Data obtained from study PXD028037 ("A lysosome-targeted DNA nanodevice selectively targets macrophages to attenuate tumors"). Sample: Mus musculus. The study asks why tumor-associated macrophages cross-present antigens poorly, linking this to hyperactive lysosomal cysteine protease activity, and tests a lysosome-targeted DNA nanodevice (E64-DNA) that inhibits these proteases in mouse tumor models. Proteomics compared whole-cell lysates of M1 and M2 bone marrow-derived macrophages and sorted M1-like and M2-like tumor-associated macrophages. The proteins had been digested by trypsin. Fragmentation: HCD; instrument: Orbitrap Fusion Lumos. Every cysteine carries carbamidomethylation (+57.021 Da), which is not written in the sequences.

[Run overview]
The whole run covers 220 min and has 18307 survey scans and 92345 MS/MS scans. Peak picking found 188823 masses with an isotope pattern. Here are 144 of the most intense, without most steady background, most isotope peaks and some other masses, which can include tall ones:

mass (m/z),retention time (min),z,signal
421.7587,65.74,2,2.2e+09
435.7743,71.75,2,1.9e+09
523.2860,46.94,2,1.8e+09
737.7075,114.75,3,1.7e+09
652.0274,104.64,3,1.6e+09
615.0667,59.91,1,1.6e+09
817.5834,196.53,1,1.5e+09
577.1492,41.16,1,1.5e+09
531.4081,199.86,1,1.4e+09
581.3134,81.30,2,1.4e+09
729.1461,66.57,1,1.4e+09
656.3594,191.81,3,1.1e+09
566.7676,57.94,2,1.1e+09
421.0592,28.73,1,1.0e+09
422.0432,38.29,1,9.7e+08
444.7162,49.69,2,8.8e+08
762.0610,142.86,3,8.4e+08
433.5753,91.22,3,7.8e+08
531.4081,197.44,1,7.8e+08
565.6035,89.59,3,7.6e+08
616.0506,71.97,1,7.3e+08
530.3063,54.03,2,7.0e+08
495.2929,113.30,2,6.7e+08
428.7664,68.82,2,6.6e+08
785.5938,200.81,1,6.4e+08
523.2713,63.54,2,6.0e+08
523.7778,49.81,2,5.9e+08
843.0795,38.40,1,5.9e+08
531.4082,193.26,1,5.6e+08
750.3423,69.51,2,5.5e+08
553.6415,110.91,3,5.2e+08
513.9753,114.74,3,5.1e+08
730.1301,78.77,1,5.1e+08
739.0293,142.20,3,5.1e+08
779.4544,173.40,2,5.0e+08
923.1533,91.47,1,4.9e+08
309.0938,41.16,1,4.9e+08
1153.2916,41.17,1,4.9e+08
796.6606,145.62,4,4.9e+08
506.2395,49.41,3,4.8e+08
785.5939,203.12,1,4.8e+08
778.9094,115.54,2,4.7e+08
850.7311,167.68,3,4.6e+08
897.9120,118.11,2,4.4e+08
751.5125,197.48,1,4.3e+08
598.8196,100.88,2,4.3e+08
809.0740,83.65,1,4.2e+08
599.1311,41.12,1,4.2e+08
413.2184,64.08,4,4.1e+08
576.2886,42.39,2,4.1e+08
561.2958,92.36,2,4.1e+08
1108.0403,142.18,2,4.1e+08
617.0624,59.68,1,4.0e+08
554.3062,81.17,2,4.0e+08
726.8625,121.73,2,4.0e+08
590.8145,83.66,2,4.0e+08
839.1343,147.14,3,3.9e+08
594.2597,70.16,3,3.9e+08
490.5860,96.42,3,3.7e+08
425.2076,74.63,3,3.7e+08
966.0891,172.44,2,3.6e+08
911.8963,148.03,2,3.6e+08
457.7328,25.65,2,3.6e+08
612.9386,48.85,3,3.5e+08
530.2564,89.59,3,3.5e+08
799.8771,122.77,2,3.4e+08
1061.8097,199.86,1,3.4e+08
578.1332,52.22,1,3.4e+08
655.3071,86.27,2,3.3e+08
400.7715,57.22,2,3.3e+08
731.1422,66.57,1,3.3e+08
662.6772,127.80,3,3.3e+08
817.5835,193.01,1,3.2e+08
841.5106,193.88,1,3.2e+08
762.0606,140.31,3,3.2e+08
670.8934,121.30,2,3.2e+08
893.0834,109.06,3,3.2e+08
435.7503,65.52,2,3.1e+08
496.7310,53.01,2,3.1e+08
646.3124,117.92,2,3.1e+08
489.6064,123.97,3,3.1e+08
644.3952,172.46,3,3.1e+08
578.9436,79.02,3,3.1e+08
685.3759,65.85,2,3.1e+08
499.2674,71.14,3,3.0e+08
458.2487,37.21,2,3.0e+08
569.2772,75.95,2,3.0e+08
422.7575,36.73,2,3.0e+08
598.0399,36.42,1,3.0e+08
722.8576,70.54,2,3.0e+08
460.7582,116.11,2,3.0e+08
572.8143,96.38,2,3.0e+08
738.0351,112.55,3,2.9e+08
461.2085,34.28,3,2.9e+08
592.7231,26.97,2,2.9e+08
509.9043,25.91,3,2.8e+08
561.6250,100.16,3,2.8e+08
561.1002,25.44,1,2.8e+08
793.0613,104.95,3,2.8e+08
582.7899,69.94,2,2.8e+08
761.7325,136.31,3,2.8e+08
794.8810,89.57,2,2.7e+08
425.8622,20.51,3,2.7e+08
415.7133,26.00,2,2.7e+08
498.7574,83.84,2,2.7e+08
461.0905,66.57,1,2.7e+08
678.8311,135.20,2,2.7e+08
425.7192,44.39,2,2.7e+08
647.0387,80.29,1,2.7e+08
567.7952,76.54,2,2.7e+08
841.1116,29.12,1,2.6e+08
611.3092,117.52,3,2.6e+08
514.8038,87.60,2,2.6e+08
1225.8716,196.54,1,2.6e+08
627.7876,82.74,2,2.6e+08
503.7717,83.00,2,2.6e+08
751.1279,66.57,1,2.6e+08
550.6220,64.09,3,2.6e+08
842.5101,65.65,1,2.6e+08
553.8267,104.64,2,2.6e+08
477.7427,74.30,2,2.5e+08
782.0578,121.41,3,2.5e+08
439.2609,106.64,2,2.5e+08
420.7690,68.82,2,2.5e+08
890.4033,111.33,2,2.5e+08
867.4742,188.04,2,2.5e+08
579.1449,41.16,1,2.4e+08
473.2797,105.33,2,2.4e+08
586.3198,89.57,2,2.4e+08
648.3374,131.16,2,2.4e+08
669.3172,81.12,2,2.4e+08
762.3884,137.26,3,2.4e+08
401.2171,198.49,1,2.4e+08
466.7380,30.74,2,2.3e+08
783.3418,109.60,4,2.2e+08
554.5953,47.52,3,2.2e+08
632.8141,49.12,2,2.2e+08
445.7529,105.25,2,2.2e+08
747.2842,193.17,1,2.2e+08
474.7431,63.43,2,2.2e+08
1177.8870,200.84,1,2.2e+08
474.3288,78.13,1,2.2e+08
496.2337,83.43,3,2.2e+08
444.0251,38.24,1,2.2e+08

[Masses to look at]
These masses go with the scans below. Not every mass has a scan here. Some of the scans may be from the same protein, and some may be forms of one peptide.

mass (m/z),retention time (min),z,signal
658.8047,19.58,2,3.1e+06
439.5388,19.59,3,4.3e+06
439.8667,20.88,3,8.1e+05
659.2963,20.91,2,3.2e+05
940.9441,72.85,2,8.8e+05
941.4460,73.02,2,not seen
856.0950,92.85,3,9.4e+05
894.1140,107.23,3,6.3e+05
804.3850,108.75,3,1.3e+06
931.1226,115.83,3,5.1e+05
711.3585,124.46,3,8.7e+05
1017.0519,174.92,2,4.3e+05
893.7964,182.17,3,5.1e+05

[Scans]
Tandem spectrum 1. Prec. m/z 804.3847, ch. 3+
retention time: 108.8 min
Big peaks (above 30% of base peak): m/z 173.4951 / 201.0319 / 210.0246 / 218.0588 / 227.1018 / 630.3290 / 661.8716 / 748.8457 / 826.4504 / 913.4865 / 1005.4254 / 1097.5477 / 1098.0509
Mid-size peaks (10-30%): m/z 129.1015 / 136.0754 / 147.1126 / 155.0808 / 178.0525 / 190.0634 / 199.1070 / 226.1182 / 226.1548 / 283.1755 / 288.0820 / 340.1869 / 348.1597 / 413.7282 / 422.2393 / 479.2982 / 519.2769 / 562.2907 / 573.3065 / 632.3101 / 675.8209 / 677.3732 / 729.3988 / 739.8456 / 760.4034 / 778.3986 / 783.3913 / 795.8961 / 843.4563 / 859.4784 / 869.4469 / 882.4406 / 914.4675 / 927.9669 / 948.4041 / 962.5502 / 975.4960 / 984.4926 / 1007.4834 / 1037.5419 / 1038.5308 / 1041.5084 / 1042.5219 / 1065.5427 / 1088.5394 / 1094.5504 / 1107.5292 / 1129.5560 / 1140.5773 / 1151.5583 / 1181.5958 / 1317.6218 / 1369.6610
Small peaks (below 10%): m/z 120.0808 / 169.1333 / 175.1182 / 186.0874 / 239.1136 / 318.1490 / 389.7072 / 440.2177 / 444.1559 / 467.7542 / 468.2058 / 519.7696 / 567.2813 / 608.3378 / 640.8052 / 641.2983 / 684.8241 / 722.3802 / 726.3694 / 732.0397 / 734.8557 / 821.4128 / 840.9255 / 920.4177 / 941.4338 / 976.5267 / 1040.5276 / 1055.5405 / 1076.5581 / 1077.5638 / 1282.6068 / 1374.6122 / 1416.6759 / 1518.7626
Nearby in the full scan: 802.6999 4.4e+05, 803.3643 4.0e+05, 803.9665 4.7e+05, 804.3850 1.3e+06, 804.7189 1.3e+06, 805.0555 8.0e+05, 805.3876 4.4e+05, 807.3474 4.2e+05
Possible sequences:
1. GCPEIISHTVGMSESPVGPKPTM | 0.99
Source protein: Tensin-3 (Tns3, Q5SSZ5)
Peak assignments: y3 +PTM at 348.1597, y5 +PK at 573.3065, y6 +G at 630.3290, y7 +V at 729.3988, y8 +P at 826.4504, y8++ at 413.7282, y9 +S at 913.4865, y10 +E at 1042.5219, y11 +S at 1129.5560, y13 +GM at 1317.6218, y14 +V at 1416.6759, y18++ at 927.9669, y19++ +I at 984.4926, y21++ +PE at 1097.5477, y21+++ at 732.0397, b2 +GC at 218.0588, b4 +PE at 444.1559, b11 at 1151.5583, b12 +M at 1282.6068, y19-H2O++ at 975.4960, y21-H2O++ at 1088.5394, b11-H2O++ at 567.2813, a2 at 190.0634, internal GPK at 283.1755, internal PEI at 340.1869, internal PVGPK at 479.2982, y21++ isotope at 1098.0509

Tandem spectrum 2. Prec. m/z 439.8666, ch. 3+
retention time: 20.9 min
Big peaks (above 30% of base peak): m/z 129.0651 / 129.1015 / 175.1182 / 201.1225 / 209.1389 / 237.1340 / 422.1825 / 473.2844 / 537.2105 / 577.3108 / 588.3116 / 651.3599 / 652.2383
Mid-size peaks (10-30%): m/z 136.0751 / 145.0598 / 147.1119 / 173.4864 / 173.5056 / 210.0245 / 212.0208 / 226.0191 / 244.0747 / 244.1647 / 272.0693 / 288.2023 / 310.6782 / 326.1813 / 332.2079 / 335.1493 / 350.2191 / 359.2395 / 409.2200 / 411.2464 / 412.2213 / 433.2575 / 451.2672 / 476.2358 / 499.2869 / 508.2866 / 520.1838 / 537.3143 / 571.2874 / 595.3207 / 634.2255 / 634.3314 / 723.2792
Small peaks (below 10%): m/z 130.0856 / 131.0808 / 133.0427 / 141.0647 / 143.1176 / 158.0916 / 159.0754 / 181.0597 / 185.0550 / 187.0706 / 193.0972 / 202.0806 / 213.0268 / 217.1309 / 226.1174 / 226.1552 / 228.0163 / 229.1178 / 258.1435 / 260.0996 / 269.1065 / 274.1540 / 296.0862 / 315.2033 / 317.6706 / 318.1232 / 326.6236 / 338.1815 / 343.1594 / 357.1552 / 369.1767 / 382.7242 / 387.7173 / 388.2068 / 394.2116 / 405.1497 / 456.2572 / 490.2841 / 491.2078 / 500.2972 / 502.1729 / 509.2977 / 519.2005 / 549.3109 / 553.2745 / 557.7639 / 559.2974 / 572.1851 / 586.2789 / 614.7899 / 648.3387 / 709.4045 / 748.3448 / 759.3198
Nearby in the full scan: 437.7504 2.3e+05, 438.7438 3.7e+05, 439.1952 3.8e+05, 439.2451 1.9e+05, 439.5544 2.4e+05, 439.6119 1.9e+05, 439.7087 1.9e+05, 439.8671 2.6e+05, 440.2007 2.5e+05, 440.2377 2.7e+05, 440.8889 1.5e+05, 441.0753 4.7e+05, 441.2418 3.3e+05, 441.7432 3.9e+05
Possible sequences:
1. HVLTGSADN(deam)SCR | 0.99
Source protein: Eukaryotic translation initiation factor 3 subunit I (Eif3i, Q9QZD9)
Peak assignments: y1 +R at 175.1182, y2 +C at 335.1493, y3 +S at 422.1825, y4 +N(deam) at 537.2105, y4++ at 269.1065, y5 +D at 652.2383, y5++ at 326.6236, y6 +A at 723.2792, b2 +HV at 237.1340, b3 +L at 350.2191, b4 +T at 451.2672, b5 +G at 508.2866, b6 +S at 595.3207, y1-NH3 at 158.0916, y2-NH3 at 318.1232, y3-NH3 at 405.1497, y4-H2O at 519.2005, y4-NH3 at 520.1838, y4-H2O++ at 260.0996, y5-H2O at 634.2255, b3-H2O at 332.2079, b4-H2O at 433.2575, b4-H2O++ at 217.1309, b5-H2O at 490.2841, b6-H2O at 577.3108, b7-H2O at 648.3387, a2 at 209.1389, internal TG-CO at 131.0808, internal TG-H2O at 141.0647, internal GS at 145.0598, internal TG at 159.0754, internal AD at 187.0706, imm(C(cam)) at 133.0427

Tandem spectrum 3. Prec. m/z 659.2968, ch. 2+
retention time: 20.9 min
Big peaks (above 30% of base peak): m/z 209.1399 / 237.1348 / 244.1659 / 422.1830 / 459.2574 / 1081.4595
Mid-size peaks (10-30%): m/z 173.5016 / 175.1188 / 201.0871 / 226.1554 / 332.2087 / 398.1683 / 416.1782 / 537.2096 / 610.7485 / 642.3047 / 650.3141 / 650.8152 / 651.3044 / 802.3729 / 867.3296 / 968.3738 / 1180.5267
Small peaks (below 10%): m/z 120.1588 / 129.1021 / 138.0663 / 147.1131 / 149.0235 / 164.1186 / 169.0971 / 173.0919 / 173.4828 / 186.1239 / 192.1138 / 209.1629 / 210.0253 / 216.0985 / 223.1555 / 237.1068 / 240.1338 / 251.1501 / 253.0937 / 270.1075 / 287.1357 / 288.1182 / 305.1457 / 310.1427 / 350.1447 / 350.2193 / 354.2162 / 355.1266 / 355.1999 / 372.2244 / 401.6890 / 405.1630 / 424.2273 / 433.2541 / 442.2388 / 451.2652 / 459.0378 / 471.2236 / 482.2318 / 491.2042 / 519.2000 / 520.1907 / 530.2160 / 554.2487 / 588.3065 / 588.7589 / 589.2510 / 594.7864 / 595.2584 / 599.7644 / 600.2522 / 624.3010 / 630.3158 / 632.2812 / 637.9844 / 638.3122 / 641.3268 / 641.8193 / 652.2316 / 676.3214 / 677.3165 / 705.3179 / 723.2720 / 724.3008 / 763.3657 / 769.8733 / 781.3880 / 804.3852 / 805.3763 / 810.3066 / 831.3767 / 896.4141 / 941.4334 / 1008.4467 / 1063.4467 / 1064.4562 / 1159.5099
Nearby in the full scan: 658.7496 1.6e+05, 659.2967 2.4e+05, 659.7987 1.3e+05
Same neutral mass as scan 2, at another charge and at about the same time. Recurring here: that scan's b2, b3, b4, y1, y3, y4, y5 and y6.
Possible sequences:
1. HVLTGSADN(deam)SCR | 0.99
Source protein: Eukaryotic translation initiation factor 3 subunit I (Eif3i, Q9QZD9)
Peak assignments: y1 +R at 175.1188, y3 +SC at 422.1830, y4 +N(deam) at 537.2096, y5 +D at 652.2316, y6 +A at 723.2720, y7 +S at 810.3066, y8 +G at 867.3296, y9 +T at 968.3738, y10 +L at 1081.4595, y11 +V at 1180.5267, b2 +HV at 237.1348, b3 +L at 350.2193, b4 +T at 451.2652, b8 at 781.3880, b9 +N(deam) at 896.4141, y4-H2O at 519.2000, y10-H2O at 1063.4467, b3-H2O at 332.2087, b4-H2O at 433.2541, b8-H2O at 763.3657, a2 at 209.1399, internal GSA at 216.0985, y10-H2O isotope at 1064.4562

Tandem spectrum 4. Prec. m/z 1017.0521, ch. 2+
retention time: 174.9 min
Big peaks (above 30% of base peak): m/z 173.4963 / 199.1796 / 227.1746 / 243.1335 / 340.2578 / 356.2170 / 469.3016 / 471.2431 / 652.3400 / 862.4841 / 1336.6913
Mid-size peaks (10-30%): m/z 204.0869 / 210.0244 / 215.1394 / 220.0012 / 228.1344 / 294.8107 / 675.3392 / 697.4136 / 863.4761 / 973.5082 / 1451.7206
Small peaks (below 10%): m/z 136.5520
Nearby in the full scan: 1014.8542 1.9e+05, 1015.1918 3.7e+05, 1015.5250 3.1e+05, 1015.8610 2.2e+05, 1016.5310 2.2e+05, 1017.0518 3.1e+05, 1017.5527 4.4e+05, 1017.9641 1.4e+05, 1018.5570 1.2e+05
Possible sequences:
1. LILELDPTFEPIPTHLNA | 0.90
Source protein: Tensin-3 (Tns3, Q5SSZ5)
Peak assignments: y6 at 652.3400, y8 +PI at 862.4841, y12 at 1336.6913, y13 +D at 1451.7206, b2 +LI at 227.1746, b3 +L at 340.2578, b4 +E at 469.3016, b6 +LD at 697.4136, y9-H2O at 973.5082, a2 at 199.1796, internal LE-CO at 215.1394, internal LN at 228.1344, internal LE at 243.1335, internal ILE at 356.2170, internal LELD at 471.2431

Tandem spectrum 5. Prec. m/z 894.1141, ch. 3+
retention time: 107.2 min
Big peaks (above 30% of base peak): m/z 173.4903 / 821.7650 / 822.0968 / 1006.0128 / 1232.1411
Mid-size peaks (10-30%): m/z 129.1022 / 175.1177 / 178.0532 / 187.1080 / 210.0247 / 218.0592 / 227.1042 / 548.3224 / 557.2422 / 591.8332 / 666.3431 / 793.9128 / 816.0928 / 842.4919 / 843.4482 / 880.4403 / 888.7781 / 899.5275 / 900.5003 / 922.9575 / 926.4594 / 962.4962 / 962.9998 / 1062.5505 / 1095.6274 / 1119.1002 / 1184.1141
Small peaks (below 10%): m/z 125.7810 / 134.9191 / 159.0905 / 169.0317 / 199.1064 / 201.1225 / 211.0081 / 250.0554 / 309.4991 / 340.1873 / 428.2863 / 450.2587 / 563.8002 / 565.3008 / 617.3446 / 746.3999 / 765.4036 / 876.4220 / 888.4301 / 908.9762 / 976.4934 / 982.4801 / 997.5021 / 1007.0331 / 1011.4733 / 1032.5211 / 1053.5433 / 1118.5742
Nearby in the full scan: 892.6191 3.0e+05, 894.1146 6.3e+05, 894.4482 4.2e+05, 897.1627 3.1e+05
Relative to scan 1, this peptide measures about 269.19 Da heavier. The peaks in common include scan 1's b2. Shifted by that mass, divided by the ion's charge: that scan's y3 to 617.3446 (y5 here), y5 to 842.4919 (y7 here), y6 to 899.5275 (y8 here), y8 to 1095.6274 (y10 here), y8++ to 548.3224 (y10++ here).
Possible sequences:
1. GCPEIISHTVGMSESPVGPKPTMLR | 0.99
Source protein: Tensin-3 (Tns3, Q5SSZ5)
Peak assignments: y1 +R at 175.1177, y5 at 617.3446, y7 +PK at 842.4919, y8 +G at 899.5275, y8++ at 450.2587, y10 +PV at 1095.6274, y10++ at 548.3224, y11++ +S at 591.8332, y14++ +MSE at 765.4036, y15++ +G at 793.9128, y16++ +V at 843.4482, y18++ +HT at 962.4962, y19++ +S at 1006.0128, y20++ +I at 1062.5505, y21++ +I at 1119.1002, y23++ +PE at 1232.1411, y23+++ at 821.7650, b2 +GC at 218.0592, b5 +PEI at 557.2422, y19-NH3++ at 997.5021, y20-H2O++ at 1053.5433, precursor-NH3+++ at 888.4301, internal PEI at 340.1873, y23+++ isotope at 822.0968, y18++ isotope at 962.9998

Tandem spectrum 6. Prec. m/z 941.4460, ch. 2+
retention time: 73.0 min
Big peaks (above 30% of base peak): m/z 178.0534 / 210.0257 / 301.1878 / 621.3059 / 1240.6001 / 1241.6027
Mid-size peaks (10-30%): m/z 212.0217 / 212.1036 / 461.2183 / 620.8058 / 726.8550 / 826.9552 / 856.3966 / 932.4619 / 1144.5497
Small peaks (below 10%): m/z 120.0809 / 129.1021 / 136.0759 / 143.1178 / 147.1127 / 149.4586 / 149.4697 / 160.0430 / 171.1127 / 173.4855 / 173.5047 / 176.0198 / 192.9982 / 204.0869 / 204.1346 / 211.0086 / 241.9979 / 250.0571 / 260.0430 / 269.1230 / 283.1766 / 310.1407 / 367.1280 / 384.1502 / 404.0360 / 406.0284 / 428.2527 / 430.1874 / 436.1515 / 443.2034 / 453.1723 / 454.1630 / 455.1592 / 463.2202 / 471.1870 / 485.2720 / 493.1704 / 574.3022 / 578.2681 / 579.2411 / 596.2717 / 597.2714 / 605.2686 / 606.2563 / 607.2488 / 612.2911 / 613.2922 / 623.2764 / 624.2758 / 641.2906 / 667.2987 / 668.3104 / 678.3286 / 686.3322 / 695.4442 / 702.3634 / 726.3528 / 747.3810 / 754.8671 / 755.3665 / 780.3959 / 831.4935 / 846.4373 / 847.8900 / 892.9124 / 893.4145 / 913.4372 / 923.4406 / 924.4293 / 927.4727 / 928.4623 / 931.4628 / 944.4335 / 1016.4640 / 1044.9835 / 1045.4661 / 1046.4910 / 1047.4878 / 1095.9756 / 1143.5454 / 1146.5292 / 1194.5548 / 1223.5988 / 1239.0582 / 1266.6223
Possible sequences:
1. GISN(deam)GPNPPDTQQLCPGK as its M+1 isotope | 0.90
Source protein: Tensin-3 (Tns3, Q5SSZ5)
Peak assignments: y1 +K at 147.1127, y2 +G at 204.1346, y3 +P at 301.1878, y4 +C at 461.2183, y5 +L at 574.3022, y6 +Q at 702.3634, y8 +TQ at 931.4628, y9 +D at 1046.4910, y10 +P at 1143.5454, y11 +P at 1240.6001, y11++ at 620.8058, y13++ +PN at 726.3528, y14++ +G at 754.8671, b2 +GI at 171.1127, b7 at 641.2906, y1-H2O at 129.1021, y3-H2O at 283.1766, y11-NH3++ at 612.2911, b7-H2O at 623.2764, a2 at 143.1178, a7 at 613.2922, internal GPN at 269.1230, internal PPD at 310.1407, internal N(deam)GPN at 384.1502, y11++ isotope at 621.3059, b7-H2O isotope at 624.2758, y13++ isotope at 726.8550, y14++ isotope at 755.3665, y8 isotope at 932.4619, y9 isotope at 1047.4878, y10 isotope at 1144.5497, y11 isotope at 1241.6027

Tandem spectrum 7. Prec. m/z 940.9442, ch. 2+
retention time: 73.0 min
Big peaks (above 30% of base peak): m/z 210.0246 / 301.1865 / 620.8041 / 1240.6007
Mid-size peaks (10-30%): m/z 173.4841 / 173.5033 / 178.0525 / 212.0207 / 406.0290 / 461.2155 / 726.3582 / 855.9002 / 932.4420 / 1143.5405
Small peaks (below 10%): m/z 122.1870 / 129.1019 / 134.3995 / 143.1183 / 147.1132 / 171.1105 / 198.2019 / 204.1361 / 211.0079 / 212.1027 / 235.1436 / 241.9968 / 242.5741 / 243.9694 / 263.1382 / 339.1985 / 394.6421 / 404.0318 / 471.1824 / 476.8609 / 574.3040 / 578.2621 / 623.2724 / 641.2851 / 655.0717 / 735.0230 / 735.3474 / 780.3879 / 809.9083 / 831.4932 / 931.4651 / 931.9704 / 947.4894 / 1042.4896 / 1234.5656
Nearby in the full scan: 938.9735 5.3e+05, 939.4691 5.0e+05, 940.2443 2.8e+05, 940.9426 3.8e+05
Possible sequences:
1. GISN(deam)GPNPPDTQQLCPGK | 0.90
Source protein: Tensin-3 (Tns3, Q5SSZ5)
Peak assignments: y1 +K at 147.1132, y2 +G at 204.1361, y3 +P at 301.1865, y4 +C at 461.2155, y5 +L at 574.3040, y8 +TQQ at 931.4651, y10 +PD at 1143.5405, y11 +P at 1240.6007, y11++ at 620.8041, y13++ +PN at 726.3582, y16++ +SN(deam)G at 855.9002, b2 +GI at 171.1105, b7 at 641.2851, y1-H2O at 129.1019, b7-H2O at 623.2724, a2 at 143.1183, precursor-NH3++ at 932.4420, internal PN at 212.1027

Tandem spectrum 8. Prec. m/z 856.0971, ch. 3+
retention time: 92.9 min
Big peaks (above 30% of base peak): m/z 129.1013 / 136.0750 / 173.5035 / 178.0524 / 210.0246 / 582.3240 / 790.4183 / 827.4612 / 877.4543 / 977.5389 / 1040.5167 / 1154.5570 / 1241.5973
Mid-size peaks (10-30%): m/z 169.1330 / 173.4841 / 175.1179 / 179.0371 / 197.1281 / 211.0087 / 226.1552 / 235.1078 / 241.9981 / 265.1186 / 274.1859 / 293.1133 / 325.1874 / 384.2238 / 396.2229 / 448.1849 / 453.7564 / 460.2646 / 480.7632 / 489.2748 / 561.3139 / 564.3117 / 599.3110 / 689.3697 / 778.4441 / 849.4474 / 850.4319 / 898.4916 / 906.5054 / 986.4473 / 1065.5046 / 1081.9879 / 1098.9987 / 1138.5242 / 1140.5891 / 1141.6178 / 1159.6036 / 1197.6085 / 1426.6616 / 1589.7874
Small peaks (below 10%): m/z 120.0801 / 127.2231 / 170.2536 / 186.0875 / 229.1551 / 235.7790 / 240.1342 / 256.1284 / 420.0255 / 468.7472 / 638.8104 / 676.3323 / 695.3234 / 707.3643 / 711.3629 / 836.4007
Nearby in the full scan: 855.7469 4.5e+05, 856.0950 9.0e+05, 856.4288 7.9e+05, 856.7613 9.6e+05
Possible sequences:
1. KPSAPTPVQAYGQSNYSTQTWVR | 0.99
Source protein: Tensin-3 (Tns3, Q5SSZ5)
Peak assignments: y1 +R at 175.1179, y2 +V at 274.1859, y3 +W at 460.2646, y4 +T at 561.3139, y5 +Q at 689.3697, y6 +T at 790.4183, y7 +S at 877.4543, y8 +Y at 1040.5167, y9 +N at 1154.5570, y10 +S at 1241.5973, y12 +GQ at 1426.6616, b2 +KP at 226.1552, b4 +SA at 384.2238, b6 +PT at 582.3240, b8 +PV at 778.4441, b9 +Q at 906.5054, b9++ at 453.7564, b10 +A at 977.5389, b10++ at 489.2748, b11 +Y at 1140.5891, b12 +G at 1197.6085, b12++ at 599.3110, y11-H2O++ at 676.3323, b6-H2O at 564.3117, b10-NH3++ at 480.7632, b16-H2O++ at 836.4007, b21-NH3++ at 1138.5242, precursor-NH3+++ at 850.4319, internal PV-CO at 169.1330, internal GQ at 186.0875, internal PV at 197.1281, internal AY at 235.1078, internal PSA at 256.1284, internal PVQ at 325.1874, internal PVQA at 396.2229, imm(Y) at 136.0750

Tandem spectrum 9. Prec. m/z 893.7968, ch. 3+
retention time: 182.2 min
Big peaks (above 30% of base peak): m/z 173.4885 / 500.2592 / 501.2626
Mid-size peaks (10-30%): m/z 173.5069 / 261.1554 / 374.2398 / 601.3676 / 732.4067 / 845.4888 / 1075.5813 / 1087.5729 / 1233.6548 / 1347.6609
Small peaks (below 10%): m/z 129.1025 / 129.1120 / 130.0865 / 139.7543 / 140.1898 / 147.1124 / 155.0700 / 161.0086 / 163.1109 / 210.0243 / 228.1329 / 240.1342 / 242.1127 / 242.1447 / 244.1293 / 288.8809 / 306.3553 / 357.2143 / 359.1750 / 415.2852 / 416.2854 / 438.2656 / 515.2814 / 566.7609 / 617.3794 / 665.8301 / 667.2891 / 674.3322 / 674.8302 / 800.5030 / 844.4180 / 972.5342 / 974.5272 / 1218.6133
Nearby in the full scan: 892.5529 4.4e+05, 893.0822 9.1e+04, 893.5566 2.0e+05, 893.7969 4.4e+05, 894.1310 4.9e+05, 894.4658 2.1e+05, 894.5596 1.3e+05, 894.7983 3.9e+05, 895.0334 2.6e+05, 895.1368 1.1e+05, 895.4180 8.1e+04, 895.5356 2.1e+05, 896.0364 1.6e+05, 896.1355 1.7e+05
Possible sequences:
1. KLFVQLAGDDMEVSATELMNILNK | 0.99
Source protein: Calpain small subunit 1 (Capns1, O88456)
Peak assignments: y1 +K at 147.1124, y2 +N at 261.1554, y3 +L at 374.2398, y5 +NI at 601.3676, y6 +M at 732.4067, y7 +L at 845.4888, y8 +E at 974.5272, y9 +T at 1075.5813, y11 +SA at 1233.6548, b7 at 800.5030, b10 +GDD at 1087.5729, b11 +M at 1218.6133, b12 +E at 1347.6609, b12++ at 674.3322, y1-H2O at 129.1025, y1-NH3 at 130.0865, y2-NH3 at 244.1293, y3-NH3 at 357.2143, b16-H2O++ at 844.4180, internal LMN at 359.1750, b12++ isotope at 674.8302

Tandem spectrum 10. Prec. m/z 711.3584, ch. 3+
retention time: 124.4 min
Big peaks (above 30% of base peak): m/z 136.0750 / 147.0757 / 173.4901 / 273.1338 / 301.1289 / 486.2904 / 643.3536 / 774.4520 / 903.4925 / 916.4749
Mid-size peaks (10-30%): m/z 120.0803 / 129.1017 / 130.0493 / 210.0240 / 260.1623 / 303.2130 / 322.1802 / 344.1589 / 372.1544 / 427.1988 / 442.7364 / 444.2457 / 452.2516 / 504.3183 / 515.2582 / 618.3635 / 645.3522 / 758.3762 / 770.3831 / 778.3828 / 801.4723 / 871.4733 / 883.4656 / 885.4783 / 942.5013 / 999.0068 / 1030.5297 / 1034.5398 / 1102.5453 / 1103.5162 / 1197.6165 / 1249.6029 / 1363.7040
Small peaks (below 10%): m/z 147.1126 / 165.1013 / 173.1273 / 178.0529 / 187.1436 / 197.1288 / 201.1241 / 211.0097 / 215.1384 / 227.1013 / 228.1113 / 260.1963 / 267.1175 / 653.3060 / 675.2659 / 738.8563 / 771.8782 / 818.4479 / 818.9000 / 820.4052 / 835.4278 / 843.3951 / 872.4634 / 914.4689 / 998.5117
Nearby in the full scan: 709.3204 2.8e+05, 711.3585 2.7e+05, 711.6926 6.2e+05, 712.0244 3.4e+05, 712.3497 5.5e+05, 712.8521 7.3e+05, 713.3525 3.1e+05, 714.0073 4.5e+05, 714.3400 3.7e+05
Possible sequences:
1. HYPVSSVIFCALDPQDRK | 0.99
Source protein: Tensin-3 (Tns3, Q5SSZ5)
Peak assignments: y1 +K at 147.1126, y2 +R at 303.2130, y5 +PQD at 643.3536, y5++ at 322.1802, y6 +D at 758.3762, y7 +L at 871.4733, y8 +A at 942.5013, y9 +C at 1102.5453, y10 +F at 1249.6029, y16++ at 916.4749, b2 +HY at 301.1289, b7 at 770.3831, b8 +I at 883.4656, b9 +F at 1030.5297, y1-H2O at 129.1017, b6-H2O at 653.3060, a2 at 273.1338, internal PV at 197.1288, imm(F) at 120.0803, imm(Y) at 136.0750

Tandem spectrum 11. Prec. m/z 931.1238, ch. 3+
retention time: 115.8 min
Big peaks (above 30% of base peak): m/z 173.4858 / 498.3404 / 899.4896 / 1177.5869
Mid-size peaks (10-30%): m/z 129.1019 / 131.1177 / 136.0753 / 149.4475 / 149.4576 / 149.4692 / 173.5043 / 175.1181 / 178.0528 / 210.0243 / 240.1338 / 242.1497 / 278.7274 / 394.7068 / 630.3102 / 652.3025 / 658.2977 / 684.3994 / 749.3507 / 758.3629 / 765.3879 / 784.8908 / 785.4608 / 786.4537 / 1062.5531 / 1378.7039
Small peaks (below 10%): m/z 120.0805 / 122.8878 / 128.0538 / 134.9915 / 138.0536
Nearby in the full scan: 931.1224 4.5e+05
Possible sequences:
1. IQGSEHLYSDQGVTVDYNTADPLIR | 0.99
Source protein: Tensin-3 (Tns3, Q5SSZ5)
Peak assignments: y1 +R at 175.1181, y4 +PLI at 498.3404, y6 +AD at 684.3994, y7 +T at 785.4608, y8 +N at 899.4896, y9 +Y at 1062.5531, y10 +D at 1177.5869, b2 +IQ at 242.1497, b6 at 652.3025, b7 +L at 765.3879, b12++ at 658.2977, b14++ +VT at 758.3629, y11-NH3++ at 630.3102, b14-H2O++ at 749.3507, imm(Y) at 136.0753

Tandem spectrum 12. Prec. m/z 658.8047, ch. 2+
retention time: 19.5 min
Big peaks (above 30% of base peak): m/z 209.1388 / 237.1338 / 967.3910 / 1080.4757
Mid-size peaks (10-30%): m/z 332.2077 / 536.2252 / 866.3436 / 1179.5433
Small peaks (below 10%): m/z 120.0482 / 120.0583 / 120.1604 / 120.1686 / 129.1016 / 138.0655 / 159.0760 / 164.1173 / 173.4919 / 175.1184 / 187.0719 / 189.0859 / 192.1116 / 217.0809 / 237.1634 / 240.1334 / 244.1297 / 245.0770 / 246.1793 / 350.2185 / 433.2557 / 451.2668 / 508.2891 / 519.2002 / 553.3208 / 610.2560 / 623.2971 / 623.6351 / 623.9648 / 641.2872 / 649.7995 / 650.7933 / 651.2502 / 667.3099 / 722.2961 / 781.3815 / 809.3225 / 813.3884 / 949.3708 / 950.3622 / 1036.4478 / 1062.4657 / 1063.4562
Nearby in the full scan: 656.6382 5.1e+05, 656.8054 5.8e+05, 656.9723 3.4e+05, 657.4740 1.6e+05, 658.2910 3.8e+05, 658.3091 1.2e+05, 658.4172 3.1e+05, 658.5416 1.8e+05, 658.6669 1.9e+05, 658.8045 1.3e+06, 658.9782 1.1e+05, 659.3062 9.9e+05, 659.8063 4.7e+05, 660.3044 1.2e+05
Relative to scan 2, this peptide measures about 0.98 Da lighter. Shared peaks include scan 2's b2, b3, b4, b5 and y1. Shifted by that mass: that scan's y4 to 536.2252, y5 to 651.2502, y6 to 722.2961.
Possible sequences:
1. HVLTGSADNSCR | 0.99
Source protein: Eukaryotic translation initiation factor 3 subunit I (Eif3i, Q9QZD9)
Peak assignments: y1 +R at 175.1184, y4 +NSC at 536.2252, y5 +D at 651.2502, y6 +A at 722.2961, y7 +S at 809.3225, y8 +G at 866.3436, y9 +T at 967.3910, y10 +L at 1080.4757, y11 +V at 1179.5433, b2 +HV at 237.1338, b3 +L at 350.2185, b4 +T at 451.2668, b5 +G at 508.2891, b8 +SAD at 781.3815, y4-NH3 at 519.2002, y9-NH3 at 950.3622, y10-H2O at 1062.4657, y10-NH3 at 1063.4562, b3-H2O at 332.2077, b4-H2O at 433.2557, a2 at 209.1388, precursor-H2O++ at 649.7995, internal TG at 159.0760, internal AD at 187.0719

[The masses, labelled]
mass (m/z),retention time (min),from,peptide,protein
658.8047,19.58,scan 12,HVLTGSADNSCR,Eif3i
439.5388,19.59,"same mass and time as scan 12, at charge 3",HVLTGSADNSCR,Eif3i
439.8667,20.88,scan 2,HVLTGSADN(deam)SCR,Eif3i
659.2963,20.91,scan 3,HVLTGSADN(deam)SCR,Eif3i
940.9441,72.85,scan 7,GISN(deam)GPNPPDTQQLCPGK,Tns3
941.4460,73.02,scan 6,GISN(deam)GPNPPDTQQLCPGK as its M+1 isotope,Tns3
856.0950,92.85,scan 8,KPSAPTPVQAYGQSNYSTQTWVR,Tns3
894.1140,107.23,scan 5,GCPEIISHTVGMSESPVGPKPTMLR,Tns3
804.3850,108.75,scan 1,GCPEIISHTVGMSESPVGPKPTM,Tns3
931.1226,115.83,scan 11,IQGSEHLYSDQGVTVDYNTADPLIR,Tns3
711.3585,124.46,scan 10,HYPVSSVIFCALDPQDRK,Tns3
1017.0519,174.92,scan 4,LILELDPTFEPIPTHLNA,Tns3
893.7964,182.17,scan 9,KLFVQLAGDDMEVSATELMNILNK,Capns1

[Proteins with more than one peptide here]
- Scans 1, 4, 5, 6, 7, 8, 10 and 11: 7 peptides of Tensin-3 (Tns3, Q5SSZ5). These scans cover residues 305-329, 569-591, 646-663, 705-722, 880-904 and 1367-1384 of its 1440 residues.